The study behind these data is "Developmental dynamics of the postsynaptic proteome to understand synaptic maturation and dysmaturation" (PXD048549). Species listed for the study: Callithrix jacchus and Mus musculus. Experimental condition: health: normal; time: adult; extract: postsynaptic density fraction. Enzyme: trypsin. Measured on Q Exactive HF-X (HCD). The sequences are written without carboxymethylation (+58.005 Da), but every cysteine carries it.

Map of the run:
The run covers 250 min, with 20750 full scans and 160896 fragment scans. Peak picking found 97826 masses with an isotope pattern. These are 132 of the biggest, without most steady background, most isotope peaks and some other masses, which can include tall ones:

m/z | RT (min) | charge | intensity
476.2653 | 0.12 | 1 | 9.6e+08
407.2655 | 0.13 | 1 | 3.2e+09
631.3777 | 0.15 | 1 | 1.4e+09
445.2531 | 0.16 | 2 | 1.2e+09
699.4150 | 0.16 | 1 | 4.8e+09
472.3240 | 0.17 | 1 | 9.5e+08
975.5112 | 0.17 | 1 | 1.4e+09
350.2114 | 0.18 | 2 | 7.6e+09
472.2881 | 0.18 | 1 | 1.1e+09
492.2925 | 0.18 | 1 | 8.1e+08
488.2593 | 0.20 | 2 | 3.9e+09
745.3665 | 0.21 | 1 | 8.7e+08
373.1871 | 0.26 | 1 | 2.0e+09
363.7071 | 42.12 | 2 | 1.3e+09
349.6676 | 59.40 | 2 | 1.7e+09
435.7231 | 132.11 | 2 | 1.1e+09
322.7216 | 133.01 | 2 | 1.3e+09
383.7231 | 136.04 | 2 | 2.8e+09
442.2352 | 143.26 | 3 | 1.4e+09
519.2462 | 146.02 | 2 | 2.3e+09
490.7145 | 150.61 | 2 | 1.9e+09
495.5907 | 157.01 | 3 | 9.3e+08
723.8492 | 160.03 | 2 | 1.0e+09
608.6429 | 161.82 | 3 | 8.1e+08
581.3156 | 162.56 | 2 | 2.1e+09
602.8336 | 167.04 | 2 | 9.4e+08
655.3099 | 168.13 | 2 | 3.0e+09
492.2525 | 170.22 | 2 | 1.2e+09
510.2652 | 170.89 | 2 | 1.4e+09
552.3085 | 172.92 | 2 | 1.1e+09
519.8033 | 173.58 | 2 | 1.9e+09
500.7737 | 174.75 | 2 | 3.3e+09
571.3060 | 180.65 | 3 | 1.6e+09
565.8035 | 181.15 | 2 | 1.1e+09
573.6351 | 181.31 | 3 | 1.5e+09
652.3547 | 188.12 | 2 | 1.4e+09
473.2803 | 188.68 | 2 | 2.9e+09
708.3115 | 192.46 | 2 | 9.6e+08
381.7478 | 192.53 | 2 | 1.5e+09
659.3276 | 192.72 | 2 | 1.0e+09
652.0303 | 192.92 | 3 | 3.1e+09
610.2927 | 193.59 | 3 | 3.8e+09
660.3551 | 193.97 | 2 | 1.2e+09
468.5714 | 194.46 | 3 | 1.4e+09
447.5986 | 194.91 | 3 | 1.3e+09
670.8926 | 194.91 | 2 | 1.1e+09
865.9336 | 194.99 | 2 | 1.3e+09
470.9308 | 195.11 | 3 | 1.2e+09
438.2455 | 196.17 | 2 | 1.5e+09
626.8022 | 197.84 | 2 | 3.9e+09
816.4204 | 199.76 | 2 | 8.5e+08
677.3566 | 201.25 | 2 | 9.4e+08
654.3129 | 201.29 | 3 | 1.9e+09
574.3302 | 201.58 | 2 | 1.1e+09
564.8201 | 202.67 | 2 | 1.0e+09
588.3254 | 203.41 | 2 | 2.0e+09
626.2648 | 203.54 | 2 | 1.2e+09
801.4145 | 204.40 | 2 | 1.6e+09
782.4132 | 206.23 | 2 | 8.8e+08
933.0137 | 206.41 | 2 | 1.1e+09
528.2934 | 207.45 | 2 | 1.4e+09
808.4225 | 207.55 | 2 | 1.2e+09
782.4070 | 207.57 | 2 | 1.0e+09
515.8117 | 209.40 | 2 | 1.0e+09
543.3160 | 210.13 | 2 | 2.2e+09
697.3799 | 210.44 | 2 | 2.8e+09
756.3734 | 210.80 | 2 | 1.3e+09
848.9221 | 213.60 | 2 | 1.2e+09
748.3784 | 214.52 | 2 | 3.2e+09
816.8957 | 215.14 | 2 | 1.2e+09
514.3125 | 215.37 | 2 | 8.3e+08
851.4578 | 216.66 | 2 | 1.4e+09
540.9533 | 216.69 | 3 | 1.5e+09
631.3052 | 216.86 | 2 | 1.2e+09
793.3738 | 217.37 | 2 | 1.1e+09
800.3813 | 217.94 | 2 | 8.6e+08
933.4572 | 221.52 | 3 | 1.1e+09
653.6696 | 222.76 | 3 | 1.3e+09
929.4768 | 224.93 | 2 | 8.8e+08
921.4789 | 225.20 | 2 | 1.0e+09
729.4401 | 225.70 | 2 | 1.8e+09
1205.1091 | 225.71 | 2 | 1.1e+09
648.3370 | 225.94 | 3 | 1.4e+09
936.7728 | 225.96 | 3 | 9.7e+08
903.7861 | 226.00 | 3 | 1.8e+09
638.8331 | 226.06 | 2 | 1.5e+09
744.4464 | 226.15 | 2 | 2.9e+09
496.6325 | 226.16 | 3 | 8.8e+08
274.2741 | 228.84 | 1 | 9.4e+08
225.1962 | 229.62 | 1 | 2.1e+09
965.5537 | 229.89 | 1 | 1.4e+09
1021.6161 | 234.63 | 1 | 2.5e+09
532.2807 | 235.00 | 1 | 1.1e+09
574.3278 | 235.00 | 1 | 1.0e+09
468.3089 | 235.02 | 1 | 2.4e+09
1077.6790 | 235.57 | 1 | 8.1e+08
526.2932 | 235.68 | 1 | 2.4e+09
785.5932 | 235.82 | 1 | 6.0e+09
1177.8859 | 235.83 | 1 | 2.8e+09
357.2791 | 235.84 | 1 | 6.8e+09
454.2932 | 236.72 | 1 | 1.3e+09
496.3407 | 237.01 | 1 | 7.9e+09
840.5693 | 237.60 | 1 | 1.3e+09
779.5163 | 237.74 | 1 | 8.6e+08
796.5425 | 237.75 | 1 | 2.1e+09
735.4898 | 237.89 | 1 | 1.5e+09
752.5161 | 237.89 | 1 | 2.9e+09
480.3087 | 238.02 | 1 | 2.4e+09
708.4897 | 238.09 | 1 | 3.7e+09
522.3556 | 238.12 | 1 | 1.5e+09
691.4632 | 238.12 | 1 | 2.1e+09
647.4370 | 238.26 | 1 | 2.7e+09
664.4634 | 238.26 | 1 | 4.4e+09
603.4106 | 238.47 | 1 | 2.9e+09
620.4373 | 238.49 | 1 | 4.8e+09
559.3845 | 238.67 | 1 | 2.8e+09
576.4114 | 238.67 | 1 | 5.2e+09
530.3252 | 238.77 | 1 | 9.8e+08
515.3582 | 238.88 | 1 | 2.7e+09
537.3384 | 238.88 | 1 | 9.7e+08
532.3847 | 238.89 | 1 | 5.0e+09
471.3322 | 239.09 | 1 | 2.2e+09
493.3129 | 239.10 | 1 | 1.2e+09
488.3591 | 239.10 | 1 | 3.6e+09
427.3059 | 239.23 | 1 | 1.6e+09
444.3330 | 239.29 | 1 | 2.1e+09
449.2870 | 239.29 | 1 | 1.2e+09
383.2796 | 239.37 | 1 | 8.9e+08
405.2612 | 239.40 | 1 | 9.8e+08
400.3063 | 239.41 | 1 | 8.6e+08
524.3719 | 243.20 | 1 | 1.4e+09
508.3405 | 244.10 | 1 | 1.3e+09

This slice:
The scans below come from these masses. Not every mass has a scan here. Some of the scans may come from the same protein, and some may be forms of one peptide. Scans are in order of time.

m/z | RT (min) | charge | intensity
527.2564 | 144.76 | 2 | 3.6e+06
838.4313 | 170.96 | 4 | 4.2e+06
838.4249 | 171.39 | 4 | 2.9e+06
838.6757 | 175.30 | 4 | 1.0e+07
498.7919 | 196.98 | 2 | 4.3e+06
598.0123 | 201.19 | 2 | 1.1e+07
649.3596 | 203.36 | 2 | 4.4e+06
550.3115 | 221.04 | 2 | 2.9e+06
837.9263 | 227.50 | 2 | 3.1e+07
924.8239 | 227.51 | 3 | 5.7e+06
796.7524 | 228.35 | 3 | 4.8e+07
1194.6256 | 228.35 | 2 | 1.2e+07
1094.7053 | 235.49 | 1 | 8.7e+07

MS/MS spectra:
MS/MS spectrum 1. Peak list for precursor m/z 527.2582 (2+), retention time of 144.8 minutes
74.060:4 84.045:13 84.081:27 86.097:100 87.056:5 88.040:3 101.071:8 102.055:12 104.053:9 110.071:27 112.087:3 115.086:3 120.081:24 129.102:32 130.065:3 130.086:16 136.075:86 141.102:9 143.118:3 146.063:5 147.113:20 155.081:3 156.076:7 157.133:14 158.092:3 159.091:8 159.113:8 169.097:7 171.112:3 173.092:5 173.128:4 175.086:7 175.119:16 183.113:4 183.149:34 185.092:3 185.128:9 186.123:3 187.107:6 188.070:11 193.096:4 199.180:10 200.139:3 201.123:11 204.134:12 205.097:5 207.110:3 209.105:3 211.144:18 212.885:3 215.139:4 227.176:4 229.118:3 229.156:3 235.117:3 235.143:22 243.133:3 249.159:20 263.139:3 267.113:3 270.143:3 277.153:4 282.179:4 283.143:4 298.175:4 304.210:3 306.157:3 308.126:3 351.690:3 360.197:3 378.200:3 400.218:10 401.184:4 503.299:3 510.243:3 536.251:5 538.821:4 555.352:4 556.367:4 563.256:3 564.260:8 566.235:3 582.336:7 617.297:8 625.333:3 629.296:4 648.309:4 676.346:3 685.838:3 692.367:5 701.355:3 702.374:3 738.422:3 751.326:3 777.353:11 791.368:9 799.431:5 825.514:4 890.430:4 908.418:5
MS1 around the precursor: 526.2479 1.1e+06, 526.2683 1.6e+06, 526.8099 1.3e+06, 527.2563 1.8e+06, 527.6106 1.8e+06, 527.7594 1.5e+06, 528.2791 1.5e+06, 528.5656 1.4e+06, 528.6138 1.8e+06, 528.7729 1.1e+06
Call: YVN[+0.9840]LMEQR
Chance of being right: 0.70
Close rivals: n/a
From: 1-phosphatidylinositol 4,5-bisphosphate phosphodiesterase (PLCB1, U3EKX0), if the peptide is right
Identified fragments: 175.119 is y1, 563.256 is y4, 676.346 is y5, 791.368 is y6, 890.430 is y7, 263.139 is b2, 751.326 is b6, 158.092 is y1-NH3, 235.143 is a2, 84.045 is E-H2O immonium, 86.097 is L/I immonium, 101.071 is Q immonium, 102.055 is E immonium, 104.053 is M immonium, 112.087 is R-NH3 immonium, 136.075 is Y immonium

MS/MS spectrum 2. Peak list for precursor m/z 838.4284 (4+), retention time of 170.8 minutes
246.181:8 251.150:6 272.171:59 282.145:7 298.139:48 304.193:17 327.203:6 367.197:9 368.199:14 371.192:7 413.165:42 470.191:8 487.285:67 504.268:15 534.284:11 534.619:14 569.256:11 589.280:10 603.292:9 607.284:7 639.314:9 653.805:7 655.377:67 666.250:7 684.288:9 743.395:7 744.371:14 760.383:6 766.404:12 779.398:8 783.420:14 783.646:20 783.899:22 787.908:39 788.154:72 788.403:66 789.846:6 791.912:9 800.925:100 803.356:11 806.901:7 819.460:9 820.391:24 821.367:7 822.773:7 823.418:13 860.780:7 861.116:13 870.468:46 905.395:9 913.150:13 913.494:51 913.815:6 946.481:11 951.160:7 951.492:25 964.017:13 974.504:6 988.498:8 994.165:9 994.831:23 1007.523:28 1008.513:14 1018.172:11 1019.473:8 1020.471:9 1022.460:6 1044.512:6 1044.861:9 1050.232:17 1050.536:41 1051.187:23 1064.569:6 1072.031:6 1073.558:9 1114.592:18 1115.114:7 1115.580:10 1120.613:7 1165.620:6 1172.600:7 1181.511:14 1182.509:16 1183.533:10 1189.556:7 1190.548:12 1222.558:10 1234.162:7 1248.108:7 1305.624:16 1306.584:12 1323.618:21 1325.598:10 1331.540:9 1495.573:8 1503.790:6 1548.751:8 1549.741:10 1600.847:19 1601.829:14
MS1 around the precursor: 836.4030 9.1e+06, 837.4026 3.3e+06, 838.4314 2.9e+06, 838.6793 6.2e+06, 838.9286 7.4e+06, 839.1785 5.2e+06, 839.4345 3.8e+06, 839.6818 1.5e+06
Call: TTPAEN[+0.9840]GVNHTTSLTPKPPSQALHSQPAPGSVK
Chance of being right: 0.65
Close rivals: TTPAENGVN[+0.9840]HTTSLTPKPPSQALHSQPAPGSVK - 0.10
From: 1-phosphatidylinositol 4,5-bisphosphate phosphodiesterase (PLCB1, U3EKX0), if the peptide is right
Identified fragments, taking the likeliest candidate: 246.181 is y2, 487.285 is y5, 655.377 is y7, 870.468 is y9, 1007.523 is y10, 504.268 is y10^2+, 1120.613 is y11, 1503.790 is y15, 1600.847 is y16, 800.925 is y16^2+, 534.284 is y16^3+, 913.494 is y18^2+, 964.017 is y19^2+, 1114.592 is y22^2+, 743.395 is y22^3+, 822.773 is y24^3+, 860.780 is y25^3+, 951.160 is y28^3+, 994.165 is y29^3+, 787.908 is y31^4+, 371.192 is b4, 1022.460 is b10, 744.371 is b22^3+, 1172.600 is b23^2+, 766.404 is y8-NH3, 791.912 is y16-H2O^2+, 282.145 is b3-H2O, 1072.031 is b21-NH3^2+, 298.139 is int. PAE, 327.203 is int. TPK, 413.165 is int. PAEN[+0.9840], 470.191 is int. PAEN[+0.9840]G, 569.256 is int. PAEN[+0.9840]GV, 534.619 is y16^3+ 13C, 788.154 is y31^4+ 13C, 788.403 is y31^4+ 13C2, 861.116 is y25^3+ 13C

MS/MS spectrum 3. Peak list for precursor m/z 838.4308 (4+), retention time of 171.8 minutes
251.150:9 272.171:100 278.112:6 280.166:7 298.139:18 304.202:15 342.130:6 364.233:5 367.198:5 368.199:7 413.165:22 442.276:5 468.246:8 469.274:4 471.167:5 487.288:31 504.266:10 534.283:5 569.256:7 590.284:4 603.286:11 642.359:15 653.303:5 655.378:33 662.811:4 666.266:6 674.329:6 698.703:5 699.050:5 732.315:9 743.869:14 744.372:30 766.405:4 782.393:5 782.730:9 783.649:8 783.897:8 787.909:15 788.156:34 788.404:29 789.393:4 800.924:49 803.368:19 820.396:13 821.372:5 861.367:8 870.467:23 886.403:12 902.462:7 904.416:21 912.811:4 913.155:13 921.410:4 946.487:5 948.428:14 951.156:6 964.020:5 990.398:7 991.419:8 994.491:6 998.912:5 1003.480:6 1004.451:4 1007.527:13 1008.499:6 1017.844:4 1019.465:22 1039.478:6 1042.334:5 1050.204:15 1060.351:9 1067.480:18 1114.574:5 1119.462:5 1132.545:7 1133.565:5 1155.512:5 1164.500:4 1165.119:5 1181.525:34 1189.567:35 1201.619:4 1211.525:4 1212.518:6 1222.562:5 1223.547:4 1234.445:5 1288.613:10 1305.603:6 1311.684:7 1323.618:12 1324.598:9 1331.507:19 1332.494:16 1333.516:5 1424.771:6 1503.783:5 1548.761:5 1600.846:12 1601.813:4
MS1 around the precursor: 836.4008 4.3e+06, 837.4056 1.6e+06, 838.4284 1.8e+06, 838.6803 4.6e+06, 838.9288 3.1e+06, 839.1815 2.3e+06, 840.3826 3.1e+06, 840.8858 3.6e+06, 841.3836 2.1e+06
Call: TTPAEN[+0.9840]GVNHTTSLTPKPPSQALHSQPAPGSVK
Chance of being right: 0.65
Close rivals: TTPAENGVN[+0.9840]HTTSLTPKPPSQALHSQPAPGSVK - 0.10; TTPAENGVNHTTSLTPKPPSQALHSQPAPGSVK at M+1 - 0.05
From: 1-phosphatidylinositol 4,5-bisphosphate phosphodiesterase (PLCB1, U3EKX0), if the peptide is right
Identified fragments, taking the likeliest candidate: 487.288 is y5, 655.378 is y7, 870.467 is y9, 1007.527 is y10, 504.266 is y10^2+, 1503.783 is y15, 1600.846 is y16, 800.924 is y16^2+, 534.283 is y16^3+, 964.020 is y19^2+, 1165.119 is y23^2+, 912.811 is y27^3+, 951.156 is y28^3+, 1017.844 is y30^3+, 1050.204 is y31^3+, 787.909 is y31^4+, 744.372 is b22^3+, 469.274 is y5-H2O, 766.405 is y8-NH3, 1004.451 is b10-H2O, 803.368 is b16-NH3^2+, 298.139 is int. PAE, 413.165 is int. PAEN[+0.9840], 569.256 is int. PAEN[+0.9840]GV, 788.156 is y31^4+ 13C, 788.404 is y31^4+ 13C2

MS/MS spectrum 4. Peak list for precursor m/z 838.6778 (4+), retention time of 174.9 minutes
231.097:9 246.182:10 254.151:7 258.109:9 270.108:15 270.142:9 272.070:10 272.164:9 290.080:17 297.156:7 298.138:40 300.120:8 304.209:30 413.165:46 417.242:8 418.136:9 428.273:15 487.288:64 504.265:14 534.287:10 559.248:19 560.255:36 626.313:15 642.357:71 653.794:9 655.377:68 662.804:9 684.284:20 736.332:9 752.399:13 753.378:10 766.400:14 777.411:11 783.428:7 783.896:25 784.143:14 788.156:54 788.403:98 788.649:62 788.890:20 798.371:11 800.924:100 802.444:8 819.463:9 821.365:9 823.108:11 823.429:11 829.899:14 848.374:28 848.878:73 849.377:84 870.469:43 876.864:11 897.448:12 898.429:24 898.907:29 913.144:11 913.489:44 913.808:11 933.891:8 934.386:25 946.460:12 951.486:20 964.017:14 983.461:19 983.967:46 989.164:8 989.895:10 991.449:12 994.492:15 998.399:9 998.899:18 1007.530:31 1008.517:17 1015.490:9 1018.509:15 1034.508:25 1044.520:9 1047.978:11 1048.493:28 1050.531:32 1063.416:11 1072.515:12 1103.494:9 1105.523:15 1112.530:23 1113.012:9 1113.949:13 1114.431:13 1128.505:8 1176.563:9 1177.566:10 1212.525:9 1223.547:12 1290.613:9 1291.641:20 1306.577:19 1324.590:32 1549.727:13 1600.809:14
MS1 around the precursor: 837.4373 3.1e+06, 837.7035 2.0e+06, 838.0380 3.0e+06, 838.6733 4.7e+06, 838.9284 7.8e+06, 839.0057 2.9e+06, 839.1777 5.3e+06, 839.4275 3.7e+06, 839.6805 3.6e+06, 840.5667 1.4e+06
Call: TTPAEN[+0.9840]GVNHTTSLTPKPPSQALHSQPAPGSVK at M+1
Chance of being right: 0.75
Close rivals: TTPAENGVN[+0.9840]HTTSLTPKPPSQALHSQPAPGSVK at M+1 - 0.10
From: 1-phosphatidylinositol 4,5-bisphosphate phosphodiesterase (PLCB1, U3EKX0)
Identified fragments, taking the likeliest candidate: 246.182 is y2, 487.288 is y5, 655.377 is y7, 783.428 is y8, 870.469 is y9, 1007.530 is y10, 504.265 is y10^2+, 752.399 is y15^2+, 800.924 is y16^2+, 534.287 is y16^3+, 913.489 is y18^2+, 964.017 is y19^2+, 766.400 is y8-NH3, 272.164 is a3, 297.156 is int. QPA, 298.138 is int. PAE, 413.165 is int. PAEN[+0.9840]

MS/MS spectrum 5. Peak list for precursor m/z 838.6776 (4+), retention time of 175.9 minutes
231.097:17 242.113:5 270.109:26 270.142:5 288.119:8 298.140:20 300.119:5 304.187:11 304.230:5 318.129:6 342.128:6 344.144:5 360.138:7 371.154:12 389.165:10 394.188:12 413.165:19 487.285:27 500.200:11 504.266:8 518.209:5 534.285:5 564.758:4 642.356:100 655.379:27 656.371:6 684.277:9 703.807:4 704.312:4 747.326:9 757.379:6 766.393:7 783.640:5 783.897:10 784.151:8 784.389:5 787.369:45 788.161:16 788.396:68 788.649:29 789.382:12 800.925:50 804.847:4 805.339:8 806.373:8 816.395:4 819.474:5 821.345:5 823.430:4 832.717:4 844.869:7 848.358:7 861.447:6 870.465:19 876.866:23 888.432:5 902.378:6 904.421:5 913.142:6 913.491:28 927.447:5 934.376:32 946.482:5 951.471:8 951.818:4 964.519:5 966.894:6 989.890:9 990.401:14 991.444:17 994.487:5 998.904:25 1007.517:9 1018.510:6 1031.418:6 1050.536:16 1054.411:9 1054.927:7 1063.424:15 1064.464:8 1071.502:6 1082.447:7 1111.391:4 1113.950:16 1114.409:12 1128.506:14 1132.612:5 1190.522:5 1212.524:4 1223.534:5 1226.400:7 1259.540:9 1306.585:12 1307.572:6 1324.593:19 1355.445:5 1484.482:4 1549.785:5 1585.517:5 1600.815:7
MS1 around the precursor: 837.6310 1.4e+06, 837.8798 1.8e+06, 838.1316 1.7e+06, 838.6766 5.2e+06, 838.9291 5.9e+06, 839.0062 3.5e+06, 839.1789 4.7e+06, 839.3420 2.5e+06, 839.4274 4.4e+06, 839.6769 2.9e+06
Call: TTPAEN[+0.9840]GVNHTTSLTPKPPSQALHSQPAPGSVK at M+1
Chance of being right: 0.50
Close rivals: TTPAENGVN[+0.9840]HTTSLTPKPPSQALHSQPAPGSVK at M+1 - 0.10
From: 1-phosphatidylinositol 4,5-bisphosphate phosphodiesterase (PLCB1, U3EKX0), if the peptide is right
Identified fragments, taking the likeliest candidate: 487.285 is y5, 655.379 is y7, 870.465 is y9, 1007.517 is y10, 504.266 is y10^2+, 1600.815 is y16, 800.925 is y16^2+, 534.285 is y16^3+, 913.491 is y18^2+, 704.312 is b14-NH3^2+

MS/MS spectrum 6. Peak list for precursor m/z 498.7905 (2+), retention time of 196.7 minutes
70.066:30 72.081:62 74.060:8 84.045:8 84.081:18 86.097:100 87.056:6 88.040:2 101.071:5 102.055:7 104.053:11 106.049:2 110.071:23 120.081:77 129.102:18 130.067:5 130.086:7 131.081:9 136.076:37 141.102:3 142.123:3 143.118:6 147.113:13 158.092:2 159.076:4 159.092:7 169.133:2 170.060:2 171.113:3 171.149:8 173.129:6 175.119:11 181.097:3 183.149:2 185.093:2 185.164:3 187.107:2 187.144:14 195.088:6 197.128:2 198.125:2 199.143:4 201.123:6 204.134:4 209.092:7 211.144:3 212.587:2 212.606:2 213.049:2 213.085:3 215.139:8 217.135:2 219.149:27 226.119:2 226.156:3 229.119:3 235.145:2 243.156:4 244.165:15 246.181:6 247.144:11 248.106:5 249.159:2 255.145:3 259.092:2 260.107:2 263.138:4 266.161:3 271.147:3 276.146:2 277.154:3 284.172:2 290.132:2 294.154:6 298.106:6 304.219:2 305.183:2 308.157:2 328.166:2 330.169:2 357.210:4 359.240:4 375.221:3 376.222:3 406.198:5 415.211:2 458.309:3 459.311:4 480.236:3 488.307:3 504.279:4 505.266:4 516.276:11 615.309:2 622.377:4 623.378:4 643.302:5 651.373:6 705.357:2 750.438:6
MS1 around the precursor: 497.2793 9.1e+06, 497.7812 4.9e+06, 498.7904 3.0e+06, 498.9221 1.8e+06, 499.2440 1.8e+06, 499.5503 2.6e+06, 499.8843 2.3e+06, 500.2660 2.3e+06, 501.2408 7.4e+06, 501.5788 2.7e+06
Call: VFVYIEVK
Chance of being right: 0.85
Close rivals: n/a
From: 1-phosphatidylinositol 4,5-bisphosphate phosphodiesterase (PLCB1, U3EKX0)
Identified fragments: 147.113 is y1, 246.181 is y2, 375.221 is y3, 488.307 is y4, 651.373 is y5, 750.438 is y6, 247.144 is b2, 129.102 is y1-H2O, 130.086 is y1-NH3, 357.210 is y3-H2O, 219.149 is a2, 201.123 is int. EV-CO, 229.119 is int. EV, 235.145 is int. VY-CO, 249.159 is int. YI-CO, 263.138 is int. VY, 277.154 is int. YI, 376.222 is int. VYI, 406.198 is int. YIE, 505.266 is int. VYIE, 72.081 is V immonium, 84.045 is E-H2O immonium, 84.081 is K-NH3 immonium, 86.097 is L/I immonium, 102.055 is E immonium, 120.081 is F immonium, 136.076 is Y immonium

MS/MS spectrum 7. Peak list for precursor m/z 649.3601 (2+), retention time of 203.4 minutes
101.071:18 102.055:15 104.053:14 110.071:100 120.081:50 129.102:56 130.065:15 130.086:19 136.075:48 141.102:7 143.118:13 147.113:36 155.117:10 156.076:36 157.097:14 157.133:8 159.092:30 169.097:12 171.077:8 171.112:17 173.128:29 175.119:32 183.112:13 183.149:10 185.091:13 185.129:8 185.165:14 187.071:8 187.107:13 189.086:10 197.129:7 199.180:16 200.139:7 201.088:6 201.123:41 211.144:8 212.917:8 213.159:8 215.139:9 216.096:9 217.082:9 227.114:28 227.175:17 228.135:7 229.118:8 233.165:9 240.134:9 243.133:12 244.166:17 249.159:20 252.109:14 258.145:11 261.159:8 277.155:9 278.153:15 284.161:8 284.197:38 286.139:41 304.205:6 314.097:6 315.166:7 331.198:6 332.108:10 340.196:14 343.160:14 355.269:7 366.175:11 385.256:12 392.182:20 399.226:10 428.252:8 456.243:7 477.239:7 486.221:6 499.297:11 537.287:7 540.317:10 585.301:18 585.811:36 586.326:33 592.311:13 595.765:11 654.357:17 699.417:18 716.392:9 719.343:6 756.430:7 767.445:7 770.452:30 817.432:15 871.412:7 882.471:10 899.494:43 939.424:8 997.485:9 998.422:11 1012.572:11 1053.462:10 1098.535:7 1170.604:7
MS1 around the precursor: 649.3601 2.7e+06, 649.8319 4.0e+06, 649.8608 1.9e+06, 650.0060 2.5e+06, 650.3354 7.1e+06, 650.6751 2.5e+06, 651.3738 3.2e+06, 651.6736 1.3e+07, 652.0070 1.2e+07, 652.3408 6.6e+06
Call: ADVIEALSNPIR
Chance of being right: 0.99
Close rivals: n/a
From: 1-phosphatidylinositol 4,5-bisphosphate phosphodiesterase (PLCB1, U3EKX0)
Identified fragments: 175.119 is y1, 385.256 is y3, 499.297 is y4, 586.326 is y5, 699.417 is y6, 770.452 is y7, 899.494 is y8, 1012.572 is y9, 187.071 is b2, 286.139 is b3, 399.226 is b4, 882.471 is y8-NH3, 258.145 is a3, 102.055 is E immonium

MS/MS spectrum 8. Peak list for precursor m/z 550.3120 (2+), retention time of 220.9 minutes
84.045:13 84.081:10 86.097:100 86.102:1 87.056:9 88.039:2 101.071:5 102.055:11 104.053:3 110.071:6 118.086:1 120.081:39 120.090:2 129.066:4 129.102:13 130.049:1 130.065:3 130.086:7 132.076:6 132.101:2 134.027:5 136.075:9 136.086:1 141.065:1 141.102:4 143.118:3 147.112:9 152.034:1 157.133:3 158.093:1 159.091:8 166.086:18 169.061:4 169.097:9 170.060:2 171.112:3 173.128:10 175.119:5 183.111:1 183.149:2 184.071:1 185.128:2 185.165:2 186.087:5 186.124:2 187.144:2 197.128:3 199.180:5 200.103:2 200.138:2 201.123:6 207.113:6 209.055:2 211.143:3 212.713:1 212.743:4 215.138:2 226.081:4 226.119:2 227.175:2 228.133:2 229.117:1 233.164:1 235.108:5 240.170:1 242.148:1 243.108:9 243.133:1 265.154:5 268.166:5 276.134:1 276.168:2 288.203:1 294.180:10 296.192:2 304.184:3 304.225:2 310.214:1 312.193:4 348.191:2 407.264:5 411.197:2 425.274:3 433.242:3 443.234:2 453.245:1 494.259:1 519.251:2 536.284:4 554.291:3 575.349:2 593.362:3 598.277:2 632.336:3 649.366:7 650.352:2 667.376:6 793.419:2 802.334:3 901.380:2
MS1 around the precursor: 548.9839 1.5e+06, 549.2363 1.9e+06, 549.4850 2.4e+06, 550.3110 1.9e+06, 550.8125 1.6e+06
Call: NQPLTLPAVF
Chance of being right: 0.99
Close rivals: n/a
From: 1-phosphatidylinositol 4,5-bisphosphate phosphodiesterase (PLCB1, U3EKX0)
Identified fragments: 166.086 is y1, 265.154 is y2, 433.242 is y4, 243.108 is b2, 453.245 is b4, 554.291 is b5, 667.376 is b6, 226.081 is b2-NH3, 536.284 is b5-H2O, 649.366 is b6-H2O, 650.352 is b6-NH3, 87.056 is a1, 141.102 is int. PA-CO, 143.118 is int. AV-CO, 169.097 is int. PA, 171.112 is int. AV, 183.149 is int. PL-CO, 187.144 is int. LT-CO, 197.128 is int. LT-H2O, 211.143 is int. PL, 215.138 is int. LT, 226.119 is int. QP, 268.166 is int. PAV, 294.180 is int. PLT-H2O, 312.193 is int. PLT, 425.274 is int. PLTL, 593.362 is int. PLTLPA, 84.045 is Q-NH3 immonium, 86.097 is L/I immonium, 101.071 is Q immonium, 120.081 is F immonium

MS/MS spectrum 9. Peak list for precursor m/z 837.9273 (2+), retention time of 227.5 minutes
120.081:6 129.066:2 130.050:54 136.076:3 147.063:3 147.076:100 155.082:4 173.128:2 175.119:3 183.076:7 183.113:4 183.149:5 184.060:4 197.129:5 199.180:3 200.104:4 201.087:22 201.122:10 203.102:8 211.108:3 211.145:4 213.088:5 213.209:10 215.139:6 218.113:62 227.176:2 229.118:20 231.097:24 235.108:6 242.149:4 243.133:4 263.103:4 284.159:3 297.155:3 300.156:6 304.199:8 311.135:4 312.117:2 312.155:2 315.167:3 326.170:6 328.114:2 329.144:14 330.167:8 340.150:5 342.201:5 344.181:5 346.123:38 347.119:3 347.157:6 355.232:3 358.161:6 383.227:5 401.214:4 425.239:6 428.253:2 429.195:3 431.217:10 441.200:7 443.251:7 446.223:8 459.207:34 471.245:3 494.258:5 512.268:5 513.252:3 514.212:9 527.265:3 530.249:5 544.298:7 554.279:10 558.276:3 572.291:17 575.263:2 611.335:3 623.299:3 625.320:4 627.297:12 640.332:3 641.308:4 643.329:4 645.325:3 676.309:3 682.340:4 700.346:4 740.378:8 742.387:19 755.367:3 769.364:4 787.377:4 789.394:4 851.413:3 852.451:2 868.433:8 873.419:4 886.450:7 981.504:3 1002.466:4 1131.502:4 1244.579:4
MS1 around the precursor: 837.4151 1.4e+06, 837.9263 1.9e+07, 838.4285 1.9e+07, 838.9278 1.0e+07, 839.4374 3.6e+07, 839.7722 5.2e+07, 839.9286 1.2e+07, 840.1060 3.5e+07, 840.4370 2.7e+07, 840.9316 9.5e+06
Call: TEDLIQSVLTEVEAQ
Chance of being right: 0.99
Close rivals: n/a
From: 1-phosphatidylinositol 4,5-bisphosphate phosphodiesterase (PLCB1, U3EKX0)
Identified fragments: 147.076 is y1, 218.113 is y2, 347.157 is y3, 446.223 is y4, 575.263 is y5, 676.309 is y6, 789.394 is y7, 231.097 is b2, 346.123 is b3, 459.207 is b4, 572.291 is b5, 700.346 is b6, 787.377 is b7, 886.450 is b8, 129.066 is y1-H2O, 130.050 is y1-NH3, 200.104 is y2-H2O, 201.087 is y2-NH3, 329.144 is y3-H2O, 429.195 is y4-NH3, 213.088 is b2-H2O, 328.114 is b3-H2O, 441.200 is b4-H2O, 554.279 is b5-H2O, 682.340 is b6-H2O, 769.364 is b7-H2O, 868.433 is b8-H2O, 203.102 is a2, 544.298 is a5, 197.129 is int. LT-H2O, 199.180 is int. LI-CO, 201.122 is int. DL-CO, 215.139 is int. LT, 227.176 is int. LI, 229.118 is int. DL, 242.149 is int. IQ, 297.155 is int. QSV-H2O, 300.156 is int. VEA, 312.155 is int. TEV-H2O, 315.167 is int. QSV, 326.170 is int. LTE-H2O, 330.167 is int. TEV, 340.150 is int. EDL-H2O, 342.201 is int. DLI, 344.181 is int. LTE, 355.232 is int. LIQ, 358.161 is int. EDL, 443.251 is int. VLTE, 471.245 is int. EDLI

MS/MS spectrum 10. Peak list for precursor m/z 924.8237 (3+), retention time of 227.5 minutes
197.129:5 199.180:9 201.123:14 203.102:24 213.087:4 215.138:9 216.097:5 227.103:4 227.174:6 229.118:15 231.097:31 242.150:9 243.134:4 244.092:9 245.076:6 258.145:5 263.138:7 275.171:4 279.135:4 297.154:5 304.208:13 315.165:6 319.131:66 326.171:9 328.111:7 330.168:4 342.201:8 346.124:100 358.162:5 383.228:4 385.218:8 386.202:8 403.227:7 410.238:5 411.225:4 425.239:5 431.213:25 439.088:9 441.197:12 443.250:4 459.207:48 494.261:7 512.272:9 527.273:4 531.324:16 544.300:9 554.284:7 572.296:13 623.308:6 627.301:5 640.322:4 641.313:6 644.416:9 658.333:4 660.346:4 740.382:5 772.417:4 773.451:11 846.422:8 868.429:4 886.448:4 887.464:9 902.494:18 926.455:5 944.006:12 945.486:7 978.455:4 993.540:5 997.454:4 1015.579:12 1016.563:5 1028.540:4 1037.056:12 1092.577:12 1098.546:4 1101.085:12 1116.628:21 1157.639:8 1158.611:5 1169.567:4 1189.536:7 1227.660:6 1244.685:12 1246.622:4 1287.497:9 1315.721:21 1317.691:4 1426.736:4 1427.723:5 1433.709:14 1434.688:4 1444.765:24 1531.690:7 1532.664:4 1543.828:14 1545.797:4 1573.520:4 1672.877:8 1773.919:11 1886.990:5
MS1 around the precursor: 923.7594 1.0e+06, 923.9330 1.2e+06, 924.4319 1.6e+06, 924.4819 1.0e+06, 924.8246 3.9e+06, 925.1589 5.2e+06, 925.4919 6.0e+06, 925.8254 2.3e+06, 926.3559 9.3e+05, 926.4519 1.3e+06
Against scan 9, the neutral mass is about 1097.61 Da heavier. The two peak together, so the shorter may have broken off the longer in the ion source. The peaks in common include that scan's b2, b3, b4, b5 and b8. Shifted by that mass: scan 9's y1 to 1244.685 (y10 here), y2 to 1315.721 (y11 here), y3 to 1444.765 (y12 here), y4 to 1543.828 (y13 here), y5 to 1672.877 (y14 here).
Call: TEDLIQSVLTEVEAQTIEELKQQK
Chance of being right: 0.99
Close rivals: n/a
From: 1-phosphatidylinositol 4,5-bisphosphate phosphodiesterase (PLCB1, U3EKX0)
Identified fragments: 275.171 is y2, 403.227 is y3, 531.324 is y4, 773.451 is y6, 902.494 is y7, 1015.579 is y8, 1116.628 is y9, 1244.685 is y10, 1315.721 is y11, 1444.765 is y12, 1543.828 is y13, 772.417 is y13^2+, 1672.877 is y14, 1773.919 is y15, 887.464 is y15^2+, 1886.990 is y16, 944.006 is y16^2+, 993.540 is y17^2+, 1037.056 is y18^2+, 1101.085 is y19^2+, 231.097 is b2, 346.124 is b3, 459.207 is b4, 572.296 is b5, 886.448 is b8, 258.145 is y2-NH3, 385.218 is y3-H2O, 386.202 is y3-NH3, 1227.660 is y10-NH3, 1427.723 is y12-NH3, 1028.540 is y18-NH3^2+, 1092.577 is y19-NH3^2+, 213.087 is b2-H2O, 328.111 is b3-H2O, 441.197 is b4-H2O, 554.284 is b5-H2O, 203.102 is a2, 431.213 is a4, 544.300 is a5, 197.129 is int. LT-H2O, 199.180 is int. LI-CO, 201.123 is int. DL-CO, 215.138 is int. LT, 216.097 is int. QS, 227.174 is int. LI, 229.118 is int. DL, 242.150 is int. IQ, 243.134 is int. IE, 245.076 is int. ED, 297.154 is int. QSV-H2O, 315.165 is int. QSV, 330.168 is int. TEV, 342.201 is int. DLI, 358.162 is int. EDL, 443.250 is int. VLTE

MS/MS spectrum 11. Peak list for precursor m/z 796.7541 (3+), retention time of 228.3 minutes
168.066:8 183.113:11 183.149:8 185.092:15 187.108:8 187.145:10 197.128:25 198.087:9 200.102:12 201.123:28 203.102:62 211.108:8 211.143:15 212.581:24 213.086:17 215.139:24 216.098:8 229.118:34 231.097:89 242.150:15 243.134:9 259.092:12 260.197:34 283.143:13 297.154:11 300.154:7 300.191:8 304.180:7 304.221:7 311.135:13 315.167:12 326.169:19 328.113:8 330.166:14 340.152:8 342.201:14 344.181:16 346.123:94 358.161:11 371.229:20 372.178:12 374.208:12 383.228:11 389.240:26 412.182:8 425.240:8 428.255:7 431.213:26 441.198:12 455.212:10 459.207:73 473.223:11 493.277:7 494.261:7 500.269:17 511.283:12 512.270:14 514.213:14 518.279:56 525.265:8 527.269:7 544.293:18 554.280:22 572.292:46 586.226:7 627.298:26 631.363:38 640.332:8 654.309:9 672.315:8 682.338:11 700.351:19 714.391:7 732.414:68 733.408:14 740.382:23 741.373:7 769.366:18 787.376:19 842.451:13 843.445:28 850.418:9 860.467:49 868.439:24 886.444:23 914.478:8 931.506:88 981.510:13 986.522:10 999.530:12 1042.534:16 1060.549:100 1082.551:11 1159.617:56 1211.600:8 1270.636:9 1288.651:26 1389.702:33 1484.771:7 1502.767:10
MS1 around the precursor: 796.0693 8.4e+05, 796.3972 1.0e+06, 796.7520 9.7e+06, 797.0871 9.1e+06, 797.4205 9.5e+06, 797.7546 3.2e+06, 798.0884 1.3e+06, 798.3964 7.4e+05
Relative to scan 10, the neutral mass is about 384.21 Da lighter. Shared peaks include scan 10's b2, b3, b4, b5 and b8. Moved by the same mass: that scan's y6 to 389.240 (y3 here), y7 to 518.279 (y4 here), y8 to 631.363 (y5 here), y9 to 732.414 (y6 here), y10 to 860.467 (y7 here).
Call: TEDLIQSVLTEVEAQTIEELK
Chance of being right: 0.99
Close rivals: n/a
From: 1-phosphatidylinositol 4,5-bisphosphate phosphodiesterase (PLCB1, U3EKX0)
Identified fragments: 260.197 is y2, 389.240 is y3, 518.279 is y4, 631.363 is y5, 732.414 is y6, 860.467 is y7, 931.506 is y8, 1060.549 is y9, 1159.617 is y10, 1288.651 is y11, 1389.702 is y12, 231.097 is b2, 346.123 is b3, 459.207 is b4, 572.292 is b5, 700.351 is b6, 787.376 is b7, 886.444 is b8, 999.530 is b9, 371.229 is y3-H2O, 500.269 is y4-H2O, 714.391 is y6-H2O, 842.451 is y7-H2O, 843.445 is y7-NH3, 914.478 is y8-NH3, 1042.534 is y9-H2O, 1270.636 is y11-H2O, 1484.771 is y13-H2O, 213.086 is b2-H2O, 328.113 is b3-H2O, 441.198 is b4-H2O, 554.280 is b5-H2O, 682.338 is b6-H2O, 769.366 is b7-H2O, 868.439 is b8-H2O, 981.510 is b9-H2O, 1211.600 is b11-H2O, 203.102 is a2, 431.213 is a4, 544.293 is a5, 187.108 is int. SV, 187.145 is int. LT-CO, 197.128 is int. LT-H2O, 198.087 is int. QS-H2O, 200.102 is int. AQ, 201.123 is int. DL-CO, 215.139 is int. LT, 216.098 is int. QS, 229.118 is int. DL, 242.150 is int. IQ, 243.134 is int. IE, 259.092 is int. EE, 297.154 is int. QSV-H2O, 300.154 is int. VEA, 300.191 is int. SVL, 315.167 is int. QSV, 326.169 is int. LTE-H2O, 330.166 is int. TEV, 340.152 is int. EDL-H2O, 342.201 is int. DLI, 344.181 is int. LTE, 358.161 is int. EDL, 372.178 is int. IEE, 473.223 is int. TIEE

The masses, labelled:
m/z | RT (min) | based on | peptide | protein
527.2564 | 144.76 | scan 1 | YVN[+0.9840]LMEQR (uncertain) | PLCB1, if the peptide is right
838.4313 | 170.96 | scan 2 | TTPAEN[+0.9840]GVNHTTSLTPKPPSQALHSQPAPGSVK (uncertain) | PLCB1, if the peptide is right
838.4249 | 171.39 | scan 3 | TTPAEN[+0.9840]GVNHTTSLTPKPPSQALHSQPAPGSVK (uncertain) | PLCB1, if the peptide is right
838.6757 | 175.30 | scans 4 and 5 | TTPAEN[+0.9840]GVNHTTSLTPKPPSQALHSQPAPGSVK at M+1 (uncertain) | PLCB1
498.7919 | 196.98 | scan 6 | VFVYIEVK | PLCB1
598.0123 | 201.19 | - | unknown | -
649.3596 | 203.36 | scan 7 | ADVIEALSNPIR | PLCB1
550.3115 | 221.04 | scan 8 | NQPLTLPAVF | PLCB1
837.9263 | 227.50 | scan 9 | TEDLIQSVLTEVEAQ | PLCB1
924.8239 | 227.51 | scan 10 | TEDLIQSVLTEVEAQTIEELKQQK | PLCB1
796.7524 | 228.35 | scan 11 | TEDLIQSVLTEVEAQTIEELK | PLCB1
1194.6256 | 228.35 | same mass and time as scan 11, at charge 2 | TEDLIQSVLTEVEAQTIEELK | PLCB1
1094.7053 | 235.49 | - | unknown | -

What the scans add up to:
- Scans 4, 6, 7, 8, 9, 10 and 11: 7 peptides of 1-phosphatidylinositol 4,5-bisphosphate phosphodiesterase (PLCB1, U3EKX0). These scans cover residues 781-796, 804-815, 857-889 and 894-917 of its 1216 residues. Scans 1, 2, 3 and 5 may belong here too.